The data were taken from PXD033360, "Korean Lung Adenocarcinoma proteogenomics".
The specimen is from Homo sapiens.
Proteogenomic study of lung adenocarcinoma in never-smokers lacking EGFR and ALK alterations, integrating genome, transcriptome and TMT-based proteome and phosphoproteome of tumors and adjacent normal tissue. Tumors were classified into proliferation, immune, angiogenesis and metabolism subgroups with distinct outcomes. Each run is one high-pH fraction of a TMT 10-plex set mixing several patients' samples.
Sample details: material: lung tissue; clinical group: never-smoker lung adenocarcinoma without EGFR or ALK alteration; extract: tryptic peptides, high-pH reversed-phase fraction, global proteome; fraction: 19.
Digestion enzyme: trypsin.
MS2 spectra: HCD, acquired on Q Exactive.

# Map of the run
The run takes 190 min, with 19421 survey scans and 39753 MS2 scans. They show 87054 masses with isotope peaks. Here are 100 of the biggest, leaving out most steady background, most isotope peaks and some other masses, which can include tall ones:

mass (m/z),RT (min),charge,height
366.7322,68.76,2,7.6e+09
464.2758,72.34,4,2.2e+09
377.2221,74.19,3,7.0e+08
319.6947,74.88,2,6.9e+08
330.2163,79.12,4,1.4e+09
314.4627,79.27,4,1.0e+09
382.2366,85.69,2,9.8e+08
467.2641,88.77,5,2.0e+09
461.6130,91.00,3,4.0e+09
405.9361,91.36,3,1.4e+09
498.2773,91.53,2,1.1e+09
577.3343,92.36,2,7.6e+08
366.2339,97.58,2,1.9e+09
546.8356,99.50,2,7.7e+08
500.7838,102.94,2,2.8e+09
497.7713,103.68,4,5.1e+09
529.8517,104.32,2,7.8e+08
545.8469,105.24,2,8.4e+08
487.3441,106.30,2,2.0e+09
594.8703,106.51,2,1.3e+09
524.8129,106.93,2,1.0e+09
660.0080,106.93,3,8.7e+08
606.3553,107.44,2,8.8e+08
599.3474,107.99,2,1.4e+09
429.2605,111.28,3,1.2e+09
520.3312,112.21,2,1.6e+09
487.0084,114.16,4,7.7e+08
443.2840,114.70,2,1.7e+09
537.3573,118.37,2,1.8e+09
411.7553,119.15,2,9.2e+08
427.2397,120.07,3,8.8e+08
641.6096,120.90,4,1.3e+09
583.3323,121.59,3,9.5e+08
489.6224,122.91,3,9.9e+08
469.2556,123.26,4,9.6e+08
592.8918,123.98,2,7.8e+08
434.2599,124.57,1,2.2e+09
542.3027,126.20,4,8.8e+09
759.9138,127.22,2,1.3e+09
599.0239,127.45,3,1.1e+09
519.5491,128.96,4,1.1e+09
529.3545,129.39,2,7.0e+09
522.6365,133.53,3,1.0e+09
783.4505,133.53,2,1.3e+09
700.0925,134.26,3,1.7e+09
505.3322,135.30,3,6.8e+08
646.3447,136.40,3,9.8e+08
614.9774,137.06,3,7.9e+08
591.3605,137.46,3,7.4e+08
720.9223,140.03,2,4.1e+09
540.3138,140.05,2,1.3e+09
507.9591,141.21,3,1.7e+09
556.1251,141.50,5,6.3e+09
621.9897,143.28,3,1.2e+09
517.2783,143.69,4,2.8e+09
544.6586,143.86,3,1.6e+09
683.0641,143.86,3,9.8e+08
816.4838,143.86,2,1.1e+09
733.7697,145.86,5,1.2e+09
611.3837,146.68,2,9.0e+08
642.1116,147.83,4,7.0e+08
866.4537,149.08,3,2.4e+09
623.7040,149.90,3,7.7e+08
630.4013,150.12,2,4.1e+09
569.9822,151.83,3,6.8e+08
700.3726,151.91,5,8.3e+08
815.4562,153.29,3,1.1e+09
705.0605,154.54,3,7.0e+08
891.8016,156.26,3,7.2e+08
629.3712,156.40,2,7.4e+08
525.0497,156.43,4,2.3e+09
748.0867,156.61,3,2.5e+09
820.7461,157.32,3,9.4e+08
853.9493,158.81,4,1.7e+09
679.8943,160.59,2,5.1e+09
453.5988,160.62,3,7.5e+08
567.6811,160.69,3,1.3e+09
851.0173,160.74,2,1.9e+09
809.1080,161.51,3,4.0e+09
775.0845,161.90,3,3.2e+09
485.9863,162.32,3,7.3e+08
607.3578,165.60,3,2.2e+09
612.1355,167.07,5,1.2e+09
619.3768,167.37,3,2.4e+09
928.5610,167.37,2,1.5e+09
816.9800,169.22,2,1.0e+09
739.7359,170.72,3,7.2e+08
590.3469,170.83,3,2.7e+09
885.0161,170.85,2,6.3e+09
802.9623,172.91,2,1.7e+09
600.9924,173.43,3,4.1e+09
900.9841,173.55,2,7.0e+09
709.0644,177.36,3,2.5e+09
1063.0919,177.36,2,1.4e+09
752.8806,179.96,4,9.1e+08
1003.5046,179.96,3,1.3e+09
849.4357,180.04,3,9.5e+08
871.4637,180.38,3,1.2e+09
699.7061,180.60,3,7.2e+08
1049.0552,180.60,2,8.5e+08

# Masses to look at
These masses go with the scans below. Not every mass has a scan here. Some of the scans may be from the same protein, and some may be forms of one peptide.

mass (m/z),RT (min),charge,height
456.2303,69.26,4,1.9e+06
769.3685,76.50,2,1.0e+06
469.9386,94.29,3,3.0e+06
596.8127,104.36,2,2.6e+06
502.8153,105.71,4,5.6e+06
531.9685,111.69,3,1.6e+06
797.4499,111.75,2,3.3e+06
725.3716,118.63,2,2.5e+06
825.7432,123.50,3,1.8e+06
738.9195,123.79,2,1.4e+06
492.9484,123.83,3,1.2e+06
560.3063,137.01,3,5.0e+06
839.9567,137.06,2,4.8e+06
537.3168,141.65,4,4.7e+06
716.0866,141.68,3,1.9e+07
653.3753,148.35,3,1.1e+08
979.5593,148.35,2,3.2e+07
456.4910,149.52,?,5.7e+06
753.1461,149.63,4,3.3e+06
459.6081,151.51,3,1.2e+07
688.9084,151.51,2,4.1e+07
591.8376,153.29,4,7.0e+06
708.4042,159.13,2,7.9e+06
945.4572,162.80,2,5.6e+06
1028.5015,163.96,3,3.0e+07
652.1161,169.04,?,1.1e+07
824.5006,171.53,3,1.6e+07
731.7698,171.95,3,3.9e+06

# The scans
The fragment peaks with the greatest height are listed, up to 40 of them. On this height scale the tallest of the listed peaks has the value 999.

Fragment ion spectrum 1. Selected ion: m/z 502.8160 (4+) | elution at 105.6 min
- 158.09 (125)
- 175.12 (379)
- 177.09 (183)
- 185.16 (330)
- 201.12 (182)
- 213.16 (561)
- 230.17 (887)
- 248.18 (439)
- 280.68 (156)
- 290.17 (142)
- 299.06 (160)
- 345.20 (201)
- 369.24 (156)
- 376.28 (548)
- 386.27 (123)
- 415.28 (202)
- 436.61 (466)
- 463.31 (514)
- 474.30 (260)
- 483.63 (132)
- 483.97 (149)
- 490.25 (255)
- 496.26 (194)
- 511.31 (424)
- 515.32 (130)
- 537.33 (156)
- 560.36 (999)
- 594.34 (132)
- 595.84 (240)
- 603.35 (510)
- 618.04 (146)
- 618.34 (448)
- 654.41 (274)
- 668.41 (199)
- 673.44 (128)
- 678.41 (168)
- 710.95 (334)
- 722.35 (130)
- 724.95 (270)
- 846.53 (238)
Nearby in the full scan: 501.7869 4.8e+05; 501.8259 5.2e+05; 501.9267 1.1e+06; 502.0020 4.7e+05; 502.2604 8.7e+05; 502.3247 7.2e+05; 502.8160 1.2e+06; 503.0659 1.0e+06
Proposed sequence: [TMT6plex]-RPAVASARPSILPSK[TMT6plex]
Assignment confidence: strong, 90%
From: Microtubule-associated protein 4 (MAP4, P27816)
Ion assignments:
376.28 y1
463.31 y2
560.36 y3
280.68 y3(2+)
673.44 y4
678.41 y11(2+)
386.27 b1
668.41 b11(2+)
724.95 b12(2+)
483.63 b12(3+)
537.33 b3-NH3
511.31 b8-NH3(2+)
603.35 b10-NH3(2+)
230.17 cleaved tag
483.97 b12(3+) iso1

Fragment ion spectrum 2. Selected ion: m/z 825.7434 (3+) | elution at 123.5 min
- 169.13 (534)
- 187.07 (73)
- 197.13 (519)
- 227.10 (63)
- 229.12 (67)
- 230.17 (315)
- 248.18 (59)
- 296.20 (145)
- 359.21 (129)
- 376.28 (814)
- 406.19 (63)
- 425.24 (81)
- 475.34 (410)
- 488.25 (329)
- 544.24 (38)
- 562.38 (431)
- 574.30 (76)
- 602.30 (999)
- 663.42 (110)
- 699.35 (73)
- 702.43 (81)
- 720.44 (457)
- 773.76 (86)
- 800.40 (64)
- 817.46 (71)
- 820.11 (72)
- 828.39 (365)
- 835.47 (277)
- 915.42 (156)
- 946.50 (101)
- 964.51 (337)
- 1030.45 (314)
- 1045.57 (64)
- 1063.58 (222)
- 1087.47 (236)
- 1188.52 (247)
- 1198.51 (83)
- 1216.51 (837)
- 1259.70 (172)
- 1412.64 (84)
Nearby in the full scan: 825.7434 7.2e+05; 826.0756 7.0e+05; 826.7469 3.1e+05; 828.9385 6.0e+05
Proposed sequence: [TMT6plex]-EENPESDGEPVVEDGTSVK[TMT6plex]
Assignment confidence: very strong, 99%
From: Golgin subfamily A member 4 (GOLGA4, Q13439)
Ion assignments:
376.28 y1
475.34 y2
562.38 y3
663.42 y4
720.44 y5
835.47 y6
964.51 y7
1063.58 y8
1259.70 y10
359.21 b1
488.25 b2
602.30 b3
699.35 b4
828.39 b5
915.42 b6
1030.45 b7
1087.47 b8
1216.51 b9
1412.64 b11
702.43 y5-H2O
817.46 y6-H2O
946.50 y7-H2O
1045.57 y8-H2O
1198.51 b9-H2O
574.30 a3
800.40 a5
1188.52 a9
169.13 int(PV-CO)
187.07 int(GE)
197.13 int(PV)
227.10 int(PE)
229.12 int(VE)
296.20 int(PVV)
425.24 int(EPVV)
230.17 cleaved tag

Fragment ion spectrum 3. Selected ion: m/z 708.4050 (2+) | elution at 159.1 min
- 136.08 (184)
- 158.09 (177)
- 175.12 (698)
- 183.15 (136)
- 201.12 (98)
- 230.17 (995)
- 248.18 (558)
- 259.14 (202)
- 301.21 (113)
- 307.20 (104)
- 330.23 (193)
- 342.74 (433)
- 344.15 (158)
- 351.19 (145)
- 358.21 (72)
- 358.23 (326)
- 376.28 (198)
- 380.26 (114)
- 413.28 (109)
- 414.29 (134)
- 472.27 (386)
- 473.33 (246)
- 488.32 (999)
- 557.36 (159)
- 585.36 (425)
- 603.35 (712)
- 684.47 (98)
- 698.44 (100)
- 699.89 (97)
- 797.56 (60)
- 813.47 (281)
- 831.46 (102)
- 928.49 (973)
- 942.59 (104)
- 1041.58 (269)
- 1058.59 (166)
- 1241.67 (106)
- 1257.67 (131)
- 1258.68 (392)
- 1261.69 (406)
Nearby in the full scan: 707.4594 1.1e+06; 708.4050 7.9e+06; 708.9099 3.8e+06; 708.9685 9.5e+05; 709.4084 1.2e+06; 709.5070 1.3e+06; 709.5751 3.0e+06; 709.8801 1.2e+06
Proposed sequence: [TMT6plex]-QNLLDDLVTR
Assignment confidence: very strong, 99%
From: Syntaxin-8 (STX8, Q9UNK0)
Ion assignments:
175.12 y1
488.32 y4
603.35 y5
831.46 y7
1058.59 y9
358.23 b1
472.27 b2
585.36 b3
698.44 b4
813.47 b5
928.49 b6
1041.58 b7
158.09 y1-NH3
259.14 y2-NH3
358.21 y3-NH3
330.23 a1
557.36 a3
699.89 prec-NH3(2+)
201.12 int(VT)
344.15 int(LDD)
230.17 cleaved tag

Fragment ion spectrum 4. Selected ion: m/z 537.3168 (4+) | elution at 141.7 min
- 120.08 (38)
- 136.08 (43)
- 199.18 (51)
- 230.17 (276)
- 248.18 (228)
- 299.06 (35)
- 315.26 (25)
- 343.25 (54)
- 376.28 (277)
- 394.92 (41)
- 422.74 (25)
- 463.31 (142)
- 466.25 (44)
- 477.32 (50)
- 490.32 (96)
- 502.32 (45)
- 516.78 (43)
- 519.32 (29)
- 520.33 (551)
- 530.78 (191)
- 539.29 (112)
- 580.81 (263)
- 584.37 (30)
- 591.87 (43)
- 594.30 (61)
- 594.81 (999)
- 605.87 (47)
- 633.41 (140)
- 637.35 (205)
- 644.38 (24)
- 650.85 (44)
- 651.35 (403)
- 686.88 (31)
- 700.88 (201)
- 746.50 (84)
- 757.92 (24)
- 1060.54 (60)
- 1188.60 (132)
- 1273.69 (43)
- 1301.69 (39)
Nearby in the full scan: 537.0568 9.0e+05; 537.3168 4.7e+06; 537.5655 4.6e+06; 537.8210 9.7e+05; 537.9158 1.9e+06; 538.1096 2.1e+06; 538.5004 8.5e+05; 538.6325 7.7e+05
Proposed sequence: [TMT6plex]-ISREESEQIVLIGSK[TMT6plex]
Assignment confidence: very strong, 99%
From: Tyrosine-protein kinase SYK (SYK, P43405)
Ion assignments:
376.28 y1
463.31 y2
520.33 y3
633.41 y4
746.50 y5
343.25 b1
422.74 b5(2+)
466.25 b6(2+)
1060.54 b7
530.78 b7(2+)
1188.60 b8
594.81 b8(2+)
1301.69 b9
651.35 b9(2+)
700.88 b10(2+)
502.32 y3-H2O
315.26 a1
1273.69 a9
230.17 cleaved tag

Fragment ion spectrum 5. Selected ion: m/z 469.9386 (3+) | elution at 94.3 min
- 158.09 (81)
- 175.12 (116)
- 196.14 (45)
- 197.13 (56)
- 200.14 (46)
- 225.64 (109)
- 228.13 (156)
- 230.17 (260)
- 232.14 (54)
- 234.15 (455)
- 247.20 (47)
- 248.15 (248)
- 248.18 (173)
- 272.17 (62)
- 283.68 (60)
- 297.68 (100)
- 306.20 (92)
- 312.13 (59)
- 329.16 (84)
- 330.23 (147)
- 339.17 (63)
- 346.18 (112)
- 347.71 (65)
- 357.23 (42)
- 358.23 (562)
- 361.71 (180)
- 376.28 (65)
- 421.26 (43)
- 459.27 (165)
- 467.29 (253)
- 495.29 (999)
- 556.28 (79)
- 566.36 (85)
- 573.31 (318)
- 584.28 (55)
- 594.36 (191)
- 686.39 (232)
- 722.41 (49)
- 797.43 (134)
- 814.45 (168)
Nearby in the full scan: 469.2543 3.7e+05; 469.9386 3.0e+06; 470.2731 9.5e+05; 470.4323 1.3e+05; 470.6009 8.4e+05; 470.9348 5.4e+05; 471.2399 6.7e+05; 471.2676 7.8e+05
Proposed sequence: [TMT6plex]-QHVQINLNGR
Assignment confidence: very strong, 99%
From: RNA N(6)-adenosine-methyltransferase METTL16 (METTL16, Q86W50)
Ion assignments:
175.12 y1
232.14 y2
346.18 y3
459.27 y4
573.31 y5
686.39 y6
814.45 y7
358.23 b1
495.29 b2
248.15 b2(2+)
594.36 b3
297.68 b3(2+)
722.41 b4
361.71 b4(2+)
158.09 y1-NH3
329.16 y3-NH3
556.28 y5-NH3
797.43 y7-NH3
330.23 a1
467.29 a2
566.36 a3
200.14 int(VQ-CO)
228.13 int(VQ)
230.17 cleaved tag

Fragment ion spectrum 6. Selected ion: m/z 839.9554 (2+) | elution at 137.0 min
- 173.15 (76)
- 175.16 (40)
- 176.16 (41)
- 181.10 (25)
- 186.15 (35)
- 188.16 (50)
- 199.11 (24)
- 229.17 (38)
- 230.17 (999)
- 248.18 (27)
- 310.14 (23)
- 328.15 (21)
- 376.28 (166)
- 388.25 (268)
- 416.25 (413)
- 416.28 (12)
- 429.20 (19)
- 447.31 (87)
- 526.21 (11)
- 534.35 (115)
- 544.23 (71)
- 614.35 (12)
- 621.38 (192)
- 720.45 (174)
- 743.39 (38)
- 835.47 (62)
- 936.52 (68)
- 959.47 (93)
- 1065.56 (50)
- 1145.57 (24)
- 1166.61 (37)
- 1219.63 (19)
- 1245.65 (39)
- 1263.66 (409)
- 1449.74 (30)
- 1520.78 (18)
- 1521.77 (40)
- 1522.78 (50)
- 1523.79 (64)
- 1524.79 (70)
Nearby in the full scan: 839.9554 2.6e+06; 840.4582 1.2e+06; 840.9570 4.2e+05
Proposed sequence: [TMT6plex]-WPTETDVSSAK[TMT6plex]
Assignment confidence: very strong, 99%
From: Microtubule-associated protein 4 (MAP4, P27816)
Ion assignments:
376.28 y1
447.31 y2
534.35 y3
621.38 y4
720.45 y5
835.47 y6
936.52 y7
1065.56 y8
1166.61 y9
1263.66 y10
416.25 b1
614.35 b3
743.39 b4
959.47 b6
1145.57 b8
1245.65 y10-H2O
388.25 a1
181.10 int(PT-H2O)
199.11 int(PT)
310.14 int(PTE-H2O)
328.15 int(PTE)
429.20 int(PTET)
544.23 int(PTETD)
230.17 cleaved tag

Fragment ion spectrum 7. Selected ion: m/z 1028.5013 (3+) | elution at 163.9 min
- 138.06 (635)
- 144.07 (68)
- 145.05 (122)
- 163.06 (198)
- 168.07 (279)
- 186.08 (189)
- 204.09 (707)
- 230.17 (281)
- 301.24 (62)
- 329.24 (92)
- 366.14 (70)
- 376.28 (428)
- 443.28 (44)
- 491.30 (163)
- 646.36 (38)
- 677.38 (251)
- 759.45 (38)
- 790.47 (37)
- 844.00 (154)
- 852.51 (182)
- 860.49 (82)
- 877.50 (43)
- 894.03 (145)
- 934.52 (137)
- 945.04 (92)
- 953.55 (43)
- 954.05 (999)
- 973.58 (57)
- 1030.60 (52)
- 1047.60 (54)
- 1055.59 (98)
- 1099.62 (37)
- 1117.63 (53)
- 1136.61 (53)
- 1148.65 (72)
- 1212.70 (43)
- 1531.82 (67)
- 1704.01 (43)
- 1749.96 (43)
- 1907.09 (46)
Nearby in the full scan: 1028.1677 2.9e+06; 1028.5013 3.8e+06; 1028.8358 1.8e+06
Proposed sequence: [TMT6plex]-VN[Glycan:HexNAc2Hex6]LTLGSIWDK[TMT6plex] at M+1
Assignment confidence: strong, 90%
From: Isoform 2 of Neutral alpha-glucosidase AB (GANAB, Q14697-2)
Ion assignments:
376.28 y1
491.30 y2
677.38 y3
790.47 y4
877.50 y5
934.52 y6
1047.60 y7
1148.65 y8
329.24 b1
443.28 b2
301.24 a1
138.06 oxonium HexNAc fragment
144.07 oxonium HexNAc fragment
168.07 oxonium HexNAc-2H2O
186.08 oxonium HexNAc-H2O
204.09 oxonium HexNAc
366.14 oxonium HexHexNAc
852.51 Y0(2+)
954.05 Y1(2+)
1055.59 Y2(2+)
1136.61 Y3(2+)
1704.01 Y0
1907.09 Y1
230.17 cleaved tag

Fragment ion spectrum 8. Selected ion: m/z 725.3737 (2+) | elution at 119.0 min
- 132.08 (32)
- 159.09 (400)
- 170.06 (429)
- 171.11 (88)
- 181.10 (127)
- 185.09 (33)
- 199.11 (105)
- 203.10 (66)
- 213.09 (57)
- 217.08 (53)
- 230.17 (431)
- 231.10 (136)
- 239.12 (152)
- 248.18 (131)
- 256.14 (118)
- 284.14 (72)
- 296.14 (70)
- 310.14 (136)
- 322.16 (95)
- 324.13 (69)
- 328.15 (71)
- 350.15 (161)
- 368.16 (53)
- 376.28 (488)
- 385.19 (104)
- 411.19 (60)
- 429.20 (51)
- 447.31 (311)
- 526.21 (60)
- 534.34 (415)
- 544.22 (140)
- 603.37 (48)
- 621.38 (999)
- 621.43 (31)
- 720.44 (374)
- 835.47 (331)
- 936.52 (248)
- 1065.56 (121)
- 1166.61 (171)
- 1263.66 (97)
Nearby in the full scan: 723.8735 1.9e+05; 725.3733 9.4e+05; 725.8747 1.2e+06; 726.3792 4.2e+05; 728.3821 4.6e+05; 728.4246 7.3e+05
Against scan 6, this peptide measures about 229.16 Da lighter. Recurring here: that scan's y3, y4, y5, y6, y7, y8, y9 and y10. Moved by the same mass: that scan's b3 to 385.19.
Proposed sequence: WPTETDVSSAK[TMT6plex]
Assignment confidence: very strong, 99%
From: Microtubule-associated protein 4 (MAP4, P27816)
Ion assignments:
376.28 y1
447.31 y2
534.34 y3
621.38 y4
720.44 y5
835.47 y6
936.52 y7
1065.56 y8
1166.61 y9
1263.66 y10
284.14 b2
385.19 b3
603.37 y4-H2O
256.14 a2
171.11 int(PT-CO)
181.10 int(PT-H2O)
199.11 int(PT)
203.10 int(TE-CO)
213.09 int(TE-H2O)
217.08 int(TD)
231.10 int(TE)
310.14 int(PTE-H2O)
328.15 int(PTE)
429.20 int(PTET)
544.22 int(PTETD)
159.09 imm(W)
230.17 cleaved tag

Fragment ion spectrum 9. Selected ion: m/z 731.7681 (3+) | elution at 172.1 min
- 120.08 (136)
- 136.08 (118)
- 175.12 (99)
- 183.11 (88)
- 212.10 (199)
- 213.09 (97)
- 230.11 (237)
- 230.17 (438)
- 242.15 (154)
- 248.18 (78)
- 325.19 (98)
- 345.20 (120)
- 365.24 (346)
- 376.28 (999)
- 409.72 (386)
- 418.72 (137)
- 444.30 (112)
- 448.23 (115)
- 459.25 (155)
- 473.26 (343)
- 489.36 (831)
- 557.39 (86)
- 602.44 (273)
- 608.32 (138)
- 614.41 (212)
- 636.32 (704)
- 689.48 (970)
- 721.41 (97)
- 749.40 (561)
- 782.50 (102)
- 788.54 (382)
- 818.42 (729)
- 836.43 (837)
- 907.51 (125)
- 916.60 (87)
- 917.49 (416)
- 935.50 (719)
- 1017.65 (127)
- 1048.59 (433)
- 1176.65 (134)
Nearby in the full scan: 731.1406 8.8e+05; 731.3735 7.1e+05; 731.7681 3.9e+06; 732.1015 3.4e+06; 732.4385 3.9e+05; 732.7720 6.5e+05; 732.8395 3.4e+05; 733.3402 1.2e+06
Proposed sequence: [TMT6plex]-DQYISVLQTQVSLLK[TMT6plex]
Assignment confidence: very strong, 99%
From: Golgin subfamily A member 4 (GOLGA4, Q13439)
Ion assignments:
376.28 y1
489.36 y2
602.44 y3
689.48 y4
788.54 y5
916.60 y6
1017.65 y7
345.20 b1
473.26 b2
636.32 b3
749.40 b4
836.43 b5
935.50 b6
1048.59 b7
1176.65 b8
818.42 b5-H2O
917.49 b6-H2O
608.32 a3
721.41 a4
907.51 a6
212.10 int(QT-H2O)
230.11 int(QT)
242.15 int(LQ)
136.08 imm(Y)
230.17 cleaved tag

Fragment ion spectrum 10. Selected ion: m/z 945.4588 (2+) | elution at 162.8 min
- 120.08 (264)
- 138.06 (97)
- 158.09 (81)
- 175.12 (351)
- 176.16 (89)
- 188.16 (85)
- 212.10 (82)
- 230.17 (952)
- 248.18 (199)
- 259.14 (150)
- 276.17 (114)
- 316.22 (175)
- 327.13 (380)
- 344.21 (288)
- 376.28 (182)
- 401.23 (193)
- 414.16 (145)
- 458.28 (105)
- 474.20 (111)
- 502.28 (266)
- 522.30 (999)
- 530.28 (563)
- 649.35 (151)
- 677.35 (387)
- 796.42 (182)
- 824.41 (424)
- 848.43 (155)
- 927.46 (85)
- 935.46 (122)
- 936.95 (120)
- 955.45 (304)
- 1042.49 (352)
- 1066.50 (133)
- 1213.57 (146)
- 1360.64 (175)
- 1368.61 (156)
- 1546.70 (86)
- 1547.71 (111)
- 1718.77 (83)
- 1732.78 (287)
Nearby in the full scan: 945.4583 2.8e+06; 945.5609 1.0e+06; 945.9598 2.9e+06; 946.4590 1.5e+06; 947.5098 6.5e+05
Proposed sequence: [TMT6plex]-NGEFFMSPNDFVTR
Assignment confidence: very strong, 99%
From: Electrogenic aspartate/glutamate antiporter SLC25A13, mitochondrial (SLC25A13, Q9UJS0)
Ion assignments:
175.12 y1
276.17 y2
522.30 y4
848.43 y7
935.46 y8
1066.50 y9
1213.57 y10
1360.64 y11
1546.70 y13
344.21 b1
401.23 b2
530.28 b3
677.35 b4
824.41 b5
955.45 b6
1042.49 b7
1368.61 b10
158.09 y1-NH3
259.14 y2-NH3
316.22 a1
502.28 a3
649.35 a4
796.42 a5
927.46 a6
936.95 prec-NH3(2+)
212.10 int(PN)
327.13 int(PND)
414.16 int(SPND)
474.20 int(PNDF)
120.08 imm(F)
230.17 cleaved tag
1547.71 y13 iso1

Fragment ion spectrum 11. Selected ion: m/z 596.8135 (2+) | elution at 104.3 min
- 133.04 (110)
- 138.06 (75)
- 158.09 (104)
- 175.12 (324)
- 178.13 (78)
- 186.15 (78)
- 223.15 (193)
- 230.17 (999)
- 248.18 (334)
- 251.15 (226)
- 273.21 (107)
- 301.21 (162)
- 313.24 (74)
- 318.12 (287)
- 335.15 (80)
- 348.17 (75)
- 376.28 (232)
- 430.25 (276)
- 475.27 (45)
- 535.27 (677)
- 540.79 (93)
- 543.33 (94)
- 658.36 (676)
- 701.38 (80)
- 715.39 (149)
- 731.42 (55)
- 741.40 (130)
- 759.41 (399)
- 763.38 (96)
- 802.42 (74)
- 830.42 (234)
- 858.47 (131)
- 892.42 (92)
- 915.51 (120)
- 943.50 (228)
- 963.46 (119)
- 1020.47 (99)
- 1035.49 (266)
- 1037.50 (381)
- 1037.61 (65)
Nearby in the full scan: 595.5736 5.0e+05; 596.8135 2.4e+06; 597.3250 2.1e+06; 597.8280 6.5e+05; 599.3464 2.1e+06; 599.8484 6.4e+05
Proposed sequence: [TMT6plex]-AELDTVC[Carbamidomethyl]R
Assignment confidence: very strong, 99%
From: HLA class II histocompatibility antigen, DQ beta 1 chain (HLA-DQB1, P01920)
Ion assignments:
175.12 y1
335.15 y2
535.27 y4
763.38 y6
892.42 y7
301.21 b1
430.25 b2
543.33 b3
658.36 b4
759.41 b5
858.47 b6
158.09 y1-NH3
318.12 y2-NH3
741.40 b5-H2O
273.21 a1
731.42 a5
133.04 imm(C(cam))
230.17 cleaved tag

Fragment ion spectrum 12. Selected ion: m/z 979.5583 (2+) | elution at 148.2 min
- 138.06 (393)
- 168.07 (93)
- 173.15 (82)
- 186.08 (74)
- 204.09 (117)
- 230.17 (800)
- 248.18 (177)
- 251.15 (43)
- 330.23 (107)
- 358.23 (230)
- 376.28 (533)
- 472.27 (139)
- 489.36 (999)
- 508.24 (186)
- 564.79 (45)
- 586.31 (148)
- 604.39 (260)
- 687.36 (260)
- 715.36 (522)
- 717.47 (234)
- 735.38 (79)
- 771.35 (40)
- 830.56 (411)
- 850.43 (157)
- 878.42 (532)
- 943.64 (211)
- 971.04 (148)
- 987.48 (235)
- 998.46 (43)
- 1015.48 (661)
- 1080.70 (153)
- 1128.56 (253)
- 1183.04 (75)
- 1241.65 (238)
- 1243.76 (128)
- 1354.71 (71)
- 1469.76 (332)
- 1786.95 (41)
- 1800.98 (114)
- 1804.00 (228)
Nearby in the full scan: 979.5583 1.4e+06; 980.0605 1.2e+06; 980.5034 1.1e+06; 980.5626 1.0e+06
Proposed sequence: [TMT6plex]-QNNEYHILLDIK[TMT6plex]
Assignment confidence: very strong, 99%
From: Keratin, type I cytoskeletal 20 (KRT20, P35900) (or a close relative)
Ion assignments:
376.28 y1
489.36 y2
604.39 y3
717.47 y4
830.56 y5
943.64 y6
1080.70 y7
1243.76 y8
358.23 b1
472.27 b2
586.31 b3
715.36 b4
878.42 b5
1015.48 b6
508.24 b6(2+)
1128.56 b7
564.79 b7(2+)
1241.65 b8
1469.76 b10
735.38 b10(2+)
998.46 b6-NH3
330.23 a1
687.36 a4
850.43 a5
987.48 a6
971.04 prec-NH3(2+)
251.15 int(HI)
230.17 cleaved tag

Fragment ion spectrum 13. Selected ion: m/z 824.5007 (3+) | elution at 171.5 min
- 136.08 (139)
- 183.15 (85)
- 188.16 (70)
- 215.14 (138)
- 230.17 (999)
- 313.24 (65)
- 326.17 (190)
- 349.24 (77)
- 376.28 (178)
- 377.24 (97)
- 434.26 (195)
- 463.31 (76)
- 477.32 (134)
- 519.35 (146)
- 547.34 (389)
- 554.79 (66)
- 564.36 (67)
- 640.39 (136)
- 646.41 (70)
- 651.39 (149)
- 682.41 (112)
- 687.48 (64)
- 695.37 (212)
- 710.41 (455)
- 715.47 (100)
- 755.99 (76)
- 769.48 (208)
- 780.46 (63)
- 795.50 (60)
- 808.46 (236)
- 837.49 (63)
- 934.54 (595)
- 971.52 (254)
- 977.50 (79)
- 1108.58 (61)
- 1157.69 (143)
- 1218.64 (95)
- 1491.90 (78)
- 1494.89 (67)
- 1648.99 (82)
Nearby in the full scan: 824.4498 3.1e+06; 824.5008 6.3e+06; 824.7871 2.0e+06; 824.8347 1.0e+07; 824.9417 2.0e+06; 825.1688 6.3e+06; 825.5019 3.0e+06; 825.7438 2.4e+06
Proposed sequence: [TMT6plex]-FGLYLPLFK[TMT6plex]PSVSTSK[TMT6plex]
Assignment confidence: very strong, 99%
From: Electrogenic aspartate/glutamate antiporter SLC25A13, mitochondrial (SLC25A13, Q9UJS0)
Ion assignments:
376.28 y1
463.31 y2
564.36 y3
651.39 y4
837.49 y6
934.54 y7
646.41 y8(2+)
1648.99 y11
377.24 b1
434.26 b2
547.34 b3
710.41 b4
769.48 b9(2+)
349.24 a1
519.35 a3
682.41 a4
715.47 int(PLFK[TMT6plex])
136.08 imm(Y)
230.17 cleaved tag

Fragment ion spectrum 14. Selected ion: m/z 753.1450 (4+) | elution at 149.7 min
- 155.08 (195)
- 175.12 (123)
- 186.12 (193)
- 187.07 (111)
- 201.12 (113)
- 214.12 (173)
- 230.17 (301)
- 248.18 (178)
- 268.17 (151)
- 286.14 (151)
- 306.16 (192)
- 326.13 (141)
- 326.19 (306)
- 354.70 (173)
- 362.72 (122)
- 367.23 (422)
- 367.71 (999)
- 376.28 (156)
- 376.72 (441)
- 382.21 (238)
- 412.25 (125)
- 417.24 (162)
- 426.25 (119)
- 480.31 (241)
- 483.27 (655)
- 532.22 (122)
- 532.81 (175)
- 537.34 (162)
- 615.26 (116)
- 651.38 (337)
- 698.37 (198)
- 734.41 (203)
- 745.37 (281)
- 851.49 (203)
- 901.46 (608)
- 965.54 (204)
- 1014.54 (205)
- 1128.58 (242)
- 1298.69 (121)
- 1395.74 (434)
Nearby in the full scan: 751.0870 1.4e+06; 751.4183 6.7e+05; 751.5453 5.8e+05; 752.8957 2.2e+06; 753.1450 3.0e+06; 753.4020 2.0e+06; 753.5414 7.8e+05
Proposed sequence: [TMT6plex]-HLGNTVNVEVDAAP[Oxidation]GLNLGVIMNEMR at M+1
Assignment confidence: moderate, 65%
Other possibilities: [TMT6plex]-HLGNTVNVEVDAAPGLNLGVIM[Oxidation]NEMR at M+1 [very weak, 25%]
The fragments leave the site open.
From: Keratin, type I cytoskeletal 20 (KRT20, P35900) (or a close relative)
Ion assignments for the first candidate:
175.12 y1
306.16 y2
367.23 b1
480.31 b2
537.34 b3
651.38 b4
326.19 b4(2+)
376.72 b5(2+)
851.49 b6
426.25 b6(2+)
965.54 b7
483.27 b7(2+)
532.81 b8(2+)
532.22 y4-NH3
734.41 b5-H2O
367.71 b5-H2O(2+)
417.24 b6-H2O(2+)
186.12 int(VN-CO)
187.07 int(DA)
201.12 int(TV)
214.12 int(VN)
286.14 int(VDA)
230.17 cleaved tag

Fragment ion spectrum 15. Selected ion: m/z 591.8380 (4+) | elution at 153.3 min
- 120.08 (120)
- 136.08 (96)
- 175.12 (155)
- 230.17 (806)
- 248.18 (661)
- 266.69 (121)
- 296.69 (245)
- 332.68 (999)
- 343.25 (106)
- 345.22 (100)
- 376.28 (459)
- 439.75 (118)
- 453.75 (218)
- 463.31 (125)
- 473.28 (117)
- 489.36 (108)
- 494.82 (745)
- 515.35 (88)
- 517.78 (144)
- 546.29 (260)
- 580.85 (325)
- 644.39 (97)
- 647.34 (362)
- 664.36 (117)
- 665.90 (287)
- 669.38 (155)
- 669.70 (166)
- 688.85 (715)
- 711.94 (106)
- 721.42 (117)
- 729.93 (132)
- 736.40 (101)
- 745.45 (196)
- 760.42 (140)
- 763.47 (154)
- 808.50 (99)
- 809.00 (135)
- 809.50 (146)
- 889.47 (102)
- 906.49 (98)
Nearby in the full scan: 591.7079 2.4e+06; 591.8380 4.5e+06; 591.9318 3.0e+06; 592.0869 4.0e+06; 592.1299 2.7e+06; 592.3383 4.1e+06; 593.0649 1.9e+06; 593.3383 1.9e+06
Proposed sequence: [TMT6plex]-RYDLEQGLGDLLTERK[TMT6plex]
Assignment confidence: very strong, 99%
From: E3 ubiquitin-protein ligase BRE1A (RNF20, Q5VTR2)
Ion assignments:
376.28 y1
266.69 y2(2+)
494.82 y6(2+)
580.85 y8(2+)
665.90 y10(2+)
729.93 y11(2+)
664.36 b3
332.68 b3(2+)
906.49 b5
453.75 b5(2+)
517.78 b6(2+)
546.29 b7(2+)
688.85 b10(2+)
515.35 y2-NH3
644.39 y3-NH3
745.45 y4-NH3
721.42 y11-NH3(2+)
647.34 b3-NH3
760.42 b4-NH3
889.47 b5-NH3
136.08 imm(Y)
230.17 cleaved tag

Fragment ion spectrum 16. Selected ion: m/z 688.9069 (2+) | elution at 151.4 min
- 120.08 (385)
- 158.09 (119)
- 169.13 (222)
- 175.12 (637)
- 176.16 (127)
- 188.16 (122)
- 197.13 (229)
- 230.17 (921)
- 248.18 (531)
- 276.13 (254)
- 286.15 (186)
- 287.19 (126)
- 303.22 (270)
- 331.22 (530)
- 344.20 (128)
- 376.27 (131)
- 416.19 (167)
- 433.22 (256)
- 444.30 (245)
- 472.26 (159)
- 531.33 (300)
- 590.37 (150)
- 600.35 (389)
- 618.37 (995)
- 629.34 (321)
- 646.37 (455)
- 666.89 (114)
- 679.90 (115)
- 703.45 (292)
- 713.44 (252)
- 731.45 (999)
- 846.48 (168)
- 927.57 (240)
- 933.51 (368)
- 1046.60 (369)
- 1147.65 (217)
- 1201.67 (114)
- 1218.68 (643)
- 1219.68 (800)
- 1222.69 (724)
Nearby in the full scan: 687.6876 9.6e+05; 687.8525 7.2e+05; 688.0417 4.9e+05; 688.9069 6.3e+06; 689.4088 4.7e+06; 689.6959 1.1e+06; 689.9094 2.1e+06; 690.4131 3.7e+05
Proposed sequence: [TMT6plex]-TLSSIPVFQR
Assignment confidence: very strong, 99%
From: Neutral alpha-glucosidase AB (GANAB, Q14697)
Ion assignments:
175.12 y1
646.37 y5
846.48 y7
933.51 y8
1046.60 y9
331.22 b1
444.30 b2
531.33 b3
618.37 b4
731.45 b5
927.57 b7
158.09 y1-NH3
286.15 y2-NH3
433.22 y3-NH3
629.34 y5-NH3
600.35 b4-H2O
713.44 b5-H2O
303.22 a1
590.37 a4
703.45 a5
679.90 prec-H2O(2+)
169.13 int(PV-CO)
197.13 int(PV)
276.13 int(FQ)
344.20 int(PVF)
472.26 int(PVFQ)
120.08 imm(F)
230.17 cleaved tag

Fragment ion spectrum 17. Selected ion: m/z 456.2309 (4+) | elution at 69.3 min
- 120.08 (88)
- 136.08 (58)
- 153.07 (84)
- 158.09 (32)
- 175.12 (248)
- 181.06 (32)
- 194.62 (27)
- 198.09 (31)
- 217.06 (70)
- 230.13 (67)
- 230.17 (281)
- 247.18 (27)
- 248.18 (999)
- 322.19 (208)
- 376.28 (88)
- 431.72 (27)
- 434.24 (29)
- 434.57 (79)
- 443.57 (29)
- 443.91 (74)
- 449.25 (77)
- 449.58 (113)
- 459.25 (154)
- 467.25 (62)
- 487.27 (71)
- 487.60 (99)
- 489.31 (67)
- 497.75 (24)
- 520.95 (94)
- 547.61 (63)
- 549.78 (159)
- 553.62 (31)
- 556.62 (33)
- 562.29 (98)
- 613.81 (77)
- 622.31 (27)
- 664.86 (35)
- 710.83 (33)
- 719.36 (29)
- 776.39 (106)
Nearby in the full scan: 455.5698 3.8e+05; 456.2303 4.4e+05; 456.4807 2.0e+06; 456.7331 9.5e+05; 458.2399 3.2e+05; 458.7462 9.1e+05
Proposed sequence: [TMT6plex]-M[Oxidation]NTNPSRGPYHFR
Assignment confidence: very strong, 99%
From: Large ribosomal subunit protein uL13 (RPL13A, P40429)
Ion assignments:
175.12 y1
322.19 y2
459.25 y3
230.13 y3(2+)
622.31 y4
719.36 y5
776.39 y6
158.09 y1-NH3
549.78 y9-H2O(2+)
120.08 imm(F)
136.08 imm(Y)
230.17 cleaved tag

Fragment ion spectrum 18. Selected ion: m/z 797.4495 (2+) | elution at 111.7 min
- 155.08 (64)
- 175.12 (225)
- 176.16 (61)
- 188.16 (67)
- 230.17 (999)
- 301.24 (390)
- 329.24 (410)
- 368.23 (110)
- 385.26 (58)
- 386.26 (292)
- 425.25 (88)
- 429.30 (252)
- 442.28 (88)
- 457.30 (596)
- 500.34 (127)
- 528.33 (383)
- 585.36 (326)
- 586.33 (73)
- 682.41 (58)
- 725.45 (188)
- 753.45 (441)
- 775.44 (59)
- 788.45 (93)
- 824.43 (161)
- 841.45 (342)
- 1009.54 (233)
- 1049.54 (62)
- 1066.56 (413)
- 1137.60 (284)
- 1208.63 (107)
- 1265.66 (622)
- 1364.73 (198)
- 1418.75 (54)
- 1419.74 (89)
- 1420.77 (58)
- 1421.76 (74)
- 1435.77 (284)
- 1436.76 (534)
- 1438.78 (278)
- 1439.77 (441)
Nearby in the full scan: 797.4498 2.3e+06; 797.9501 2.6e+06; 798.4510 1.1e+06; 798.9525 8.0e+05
Proposed sequence: [TMT6plex]-VGAAGPAPGTGSGPLR
Assignment confidence: very strong, 99%
From: E3 ubiquitin-protein ligase HECTD3 (HECTD3, Q5T447)
Ion assignments:
175.12 y1
385.26 y3
442.28 y4
586.33 y6
841.45 y9
1009.54 y11
1066.56 y12
1137.60 y13
1208.63 y14
1265.66 y15
329.24 b1
386.26 b2
457.30 b3
528.33 b4
585.36 b5
682.41 b6
753.45 b7
368.23 y3-NH3
425.25 y4-NH3
824.43 y9-NH3
1049.54 y12-NH3
301.24 a1
429.30 a3
500.34 a4
725.45 a7
788.45 prec-H2O(2+)
155.08 int(GP)
230.17 cleaved tag

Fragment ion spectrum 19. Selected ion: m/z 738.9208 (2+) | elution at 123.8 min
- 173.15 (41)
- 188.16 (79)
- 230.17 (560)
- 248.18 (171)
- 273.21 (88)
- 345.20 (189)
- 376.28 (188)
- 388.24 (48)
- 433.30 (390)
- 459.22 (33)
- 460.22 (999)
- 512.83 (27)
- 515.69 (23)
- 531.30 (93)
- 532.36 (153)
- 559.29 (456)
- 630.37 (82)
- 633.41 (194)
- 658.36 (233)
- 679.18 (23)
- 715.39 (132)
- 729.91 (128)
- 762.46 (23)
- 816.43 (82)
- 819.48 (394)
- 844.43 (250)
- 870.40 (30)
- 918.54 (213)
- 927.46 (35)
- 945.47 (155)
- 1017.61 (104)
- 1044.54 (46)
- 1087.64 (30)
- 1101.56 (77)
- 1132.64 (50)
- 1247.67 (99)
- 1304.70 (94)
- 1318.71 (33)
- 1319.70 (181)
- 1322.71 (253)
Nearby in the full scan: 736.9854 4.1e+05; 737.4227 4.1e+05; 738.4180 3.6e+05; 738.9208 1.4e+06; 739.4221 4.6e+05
Proposed sequence: [TMT6plex]-DDVVGETVGK[TMT6plex]
Assignment confidence: very strong, 99%
From: Microtubule-associated protein 4 (MAP4, P27816)
Ion assignments:
376.28 y1
433.30 y2
532.36 y3
633.41 y4
762.46 y5
819.48 y6
918.54 y7
1017.61 y8
1132.64 y9
345.20 b1
460.22 b2
559.29 b3
658.36 b4
715.39 b5
844.43 b6
945.47 b7
1044.54 b8
1101.56 b9
927.46 b7-H2O
531.30 a3
630.37 a4
816.43 a6
729.91 prec-H2O(2+)
230.17 cleaved tag

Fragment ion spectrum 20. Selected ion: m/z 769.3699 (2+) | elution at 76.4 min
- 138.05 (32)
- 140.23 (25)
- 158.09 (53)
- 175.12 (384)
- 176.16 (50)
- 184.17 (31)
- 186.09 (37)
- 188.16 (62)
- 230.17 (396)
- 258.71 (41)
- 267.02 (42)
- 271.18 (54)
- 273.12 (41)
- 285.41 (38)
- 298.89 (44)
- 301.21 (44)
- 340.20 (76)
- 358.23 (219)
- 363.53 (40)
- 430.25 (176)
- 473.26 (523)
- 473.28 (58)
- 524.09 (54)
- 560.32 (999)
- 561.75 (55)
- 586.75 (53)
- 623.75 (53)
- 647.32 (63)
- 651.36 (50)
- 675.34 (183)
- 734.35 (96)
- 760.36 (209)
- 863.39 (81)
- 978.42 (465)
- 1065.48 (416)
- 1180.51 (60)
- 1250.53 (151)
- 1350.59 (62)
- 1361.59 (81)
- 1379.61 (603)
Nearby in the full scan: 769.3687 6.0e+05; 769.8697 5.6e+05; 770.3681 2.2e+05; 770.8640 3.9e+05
Proposed sequence: [TMT6plex]-QDSSSEDSGQLR
Assignment confidence: very strong, 99%
From: Fer-1-like protein 6 (FER1L6, Q2WGJ9)
Ion assignments:
175.12 y1
473.28 y4
560.32 y5
675.34 y6
1065.48 y10
1180.51 y11
358.23 b1
473.26 b2
647.32 b4
734.35 b5
863.39 b6
978.42 b7
1250.53 b10
158.09 y1-NH3
271.18 y2-NH3
760.36 prec-H2O(2+)
186.09 int(GQ)
273.12 int(SGQ)
230.17 cleaved tag

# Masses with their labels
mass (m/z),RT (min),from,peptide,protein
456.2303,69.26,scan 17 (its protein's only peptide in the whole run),[TMT6plex]-M[Oxidation]NTNPSRGPYHFR,RPL13A (rests on one peptide)
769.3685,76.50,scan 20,[TMT6plex]-QDSSSEDSGQLR,FER1L6
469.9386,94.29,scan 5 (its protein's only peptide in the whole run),[TMT6plex]-QHVQINLNGR,METTL16 (rests on one peptide)
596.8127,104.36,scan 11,[TMT6plex]-AELDTVC[Carbamidomethyl]R,HLA-DQB1
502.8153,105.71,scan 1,[TMT6plex]-RPAVASARPSILPSK[TMT6plex],MAP4
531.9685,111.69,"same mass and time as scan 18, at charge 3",[TMT6plex]-VGAAGPAPGTGSGPLR,HECTD3
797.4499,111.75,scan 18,[TMT6plex]-VGAAGPAPGTGSGPLR,HECTD3
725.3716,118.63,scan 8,WPTETDVSSAK[TMT6plex],MAP4
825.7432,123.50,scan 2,[TMT6plex]-EENPESDGEPVVEDGTSVK[TMT6plex],GOLGA4
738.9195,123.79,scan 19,[TMT6plex]-DDVVGETVGK[TMT6plex],MAP4
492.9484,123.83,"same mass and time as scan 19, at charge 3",[TMT6plex]-DDVVGETVGK[TMT6plex],MAP4
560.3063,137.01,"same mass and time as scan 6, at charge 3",[TMT6plex]-WPTETDVSSAK[TMT6plex],MAP4
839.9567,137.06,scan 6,[TMT6plex]-WPTETDVSSAK[TMT6plex],MAP4
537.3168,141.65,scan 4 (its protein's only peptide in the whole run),[TMT6plex]-ISREESEQIVLIGSK[TMT6plex],SYK (rests on one peptide)
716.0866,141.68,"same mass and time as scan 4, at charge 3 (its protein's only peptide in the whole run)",[TMT6plex]-ISREESEQIVLIGSK[TMT6plex],SYK (rests on one peptide)
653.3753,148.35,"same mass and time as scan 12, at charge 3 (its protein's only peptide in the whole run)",[TMT6plex]-QNNEYHILLDIK[TMT6plex],KRT20 (or a close relative) (rests on one peptide)
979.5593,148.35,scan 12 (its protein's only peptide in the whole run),[TMT6plex]-QNNEYHILLDIK[TMT6plex],KRT20 (or a close relative) (rests on one peptide)
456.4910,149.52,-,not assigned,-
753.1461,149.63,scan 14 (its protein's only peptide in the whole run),[TMT6plex]-HLGNTVNVEVDAAP[Oxidation]GLNLGVIMNEMR at M+1 (site uncertain),KRT20 (or a close relative) (rests on one peptide)
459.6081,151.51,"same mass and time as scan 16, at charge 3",[TMT6plex]-TLSSIPVFQR,GANAB
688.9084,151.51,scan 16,[TMT6plex]-TLSSIPVFQR,GANAB
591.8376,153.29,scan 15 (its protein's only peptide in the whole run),[TMT6plex]-RYDLEQGLGDLLTERK[TMT6plex],RNF20 (rests on one peptide)
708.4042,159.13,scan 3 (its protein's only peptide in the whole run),[TMT6plex]-QNLLDDLVTR,STX8 (rests on one peptide)
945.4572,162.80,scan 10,[TMT6plex]-NGEFFMSPNDFVTR,SLC25A13
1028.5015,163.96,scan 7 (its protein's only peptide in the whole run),[TMT6plex]-VN[Glycan:HexNAc2Hex6]LTLGSIWDK[TMT6plex] at M+1,GANAB (rests on one peptide)
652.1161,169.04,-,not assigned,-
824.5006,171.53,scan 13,[TMT6plex]-FGLYLPLFK[TMT6plex]PSVSTSK[TMT6plex],SLC25A13
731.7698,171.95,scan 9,[TMT6plex]-DQYISVLQTQVSLLK[TMT6plex],GOLGA4

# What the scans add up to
- Scans 1, 6, 8 and 19: 3 peptides of Microtubule-associated protein 4 (MAP4, P27816). These scans cover residues 35-44, 322-332 and 755-769 of its 1152 residues.
- Scans 2 and 9: 2 peptides of Golgin subfamily A member 4 (GOLGA4, Q13439). These scans cover residues 218-232 and 261-279 of its 2230 residues.
- Scans 10 and 13: 2 peptides of Electrogenic aspartate/glutamate antiporter SLC25A13, mitochondrial (SLC25A13, Q9UJS0). These scans cover residues 30-43 and 654-669 of its 675 residues.
- Scans 12 and 14: 2 peptides of Keratin, type I cytoskeletal 20 (KRT20, P35900). These scans cover residues 218-243 and 349-360 of its 424 residues.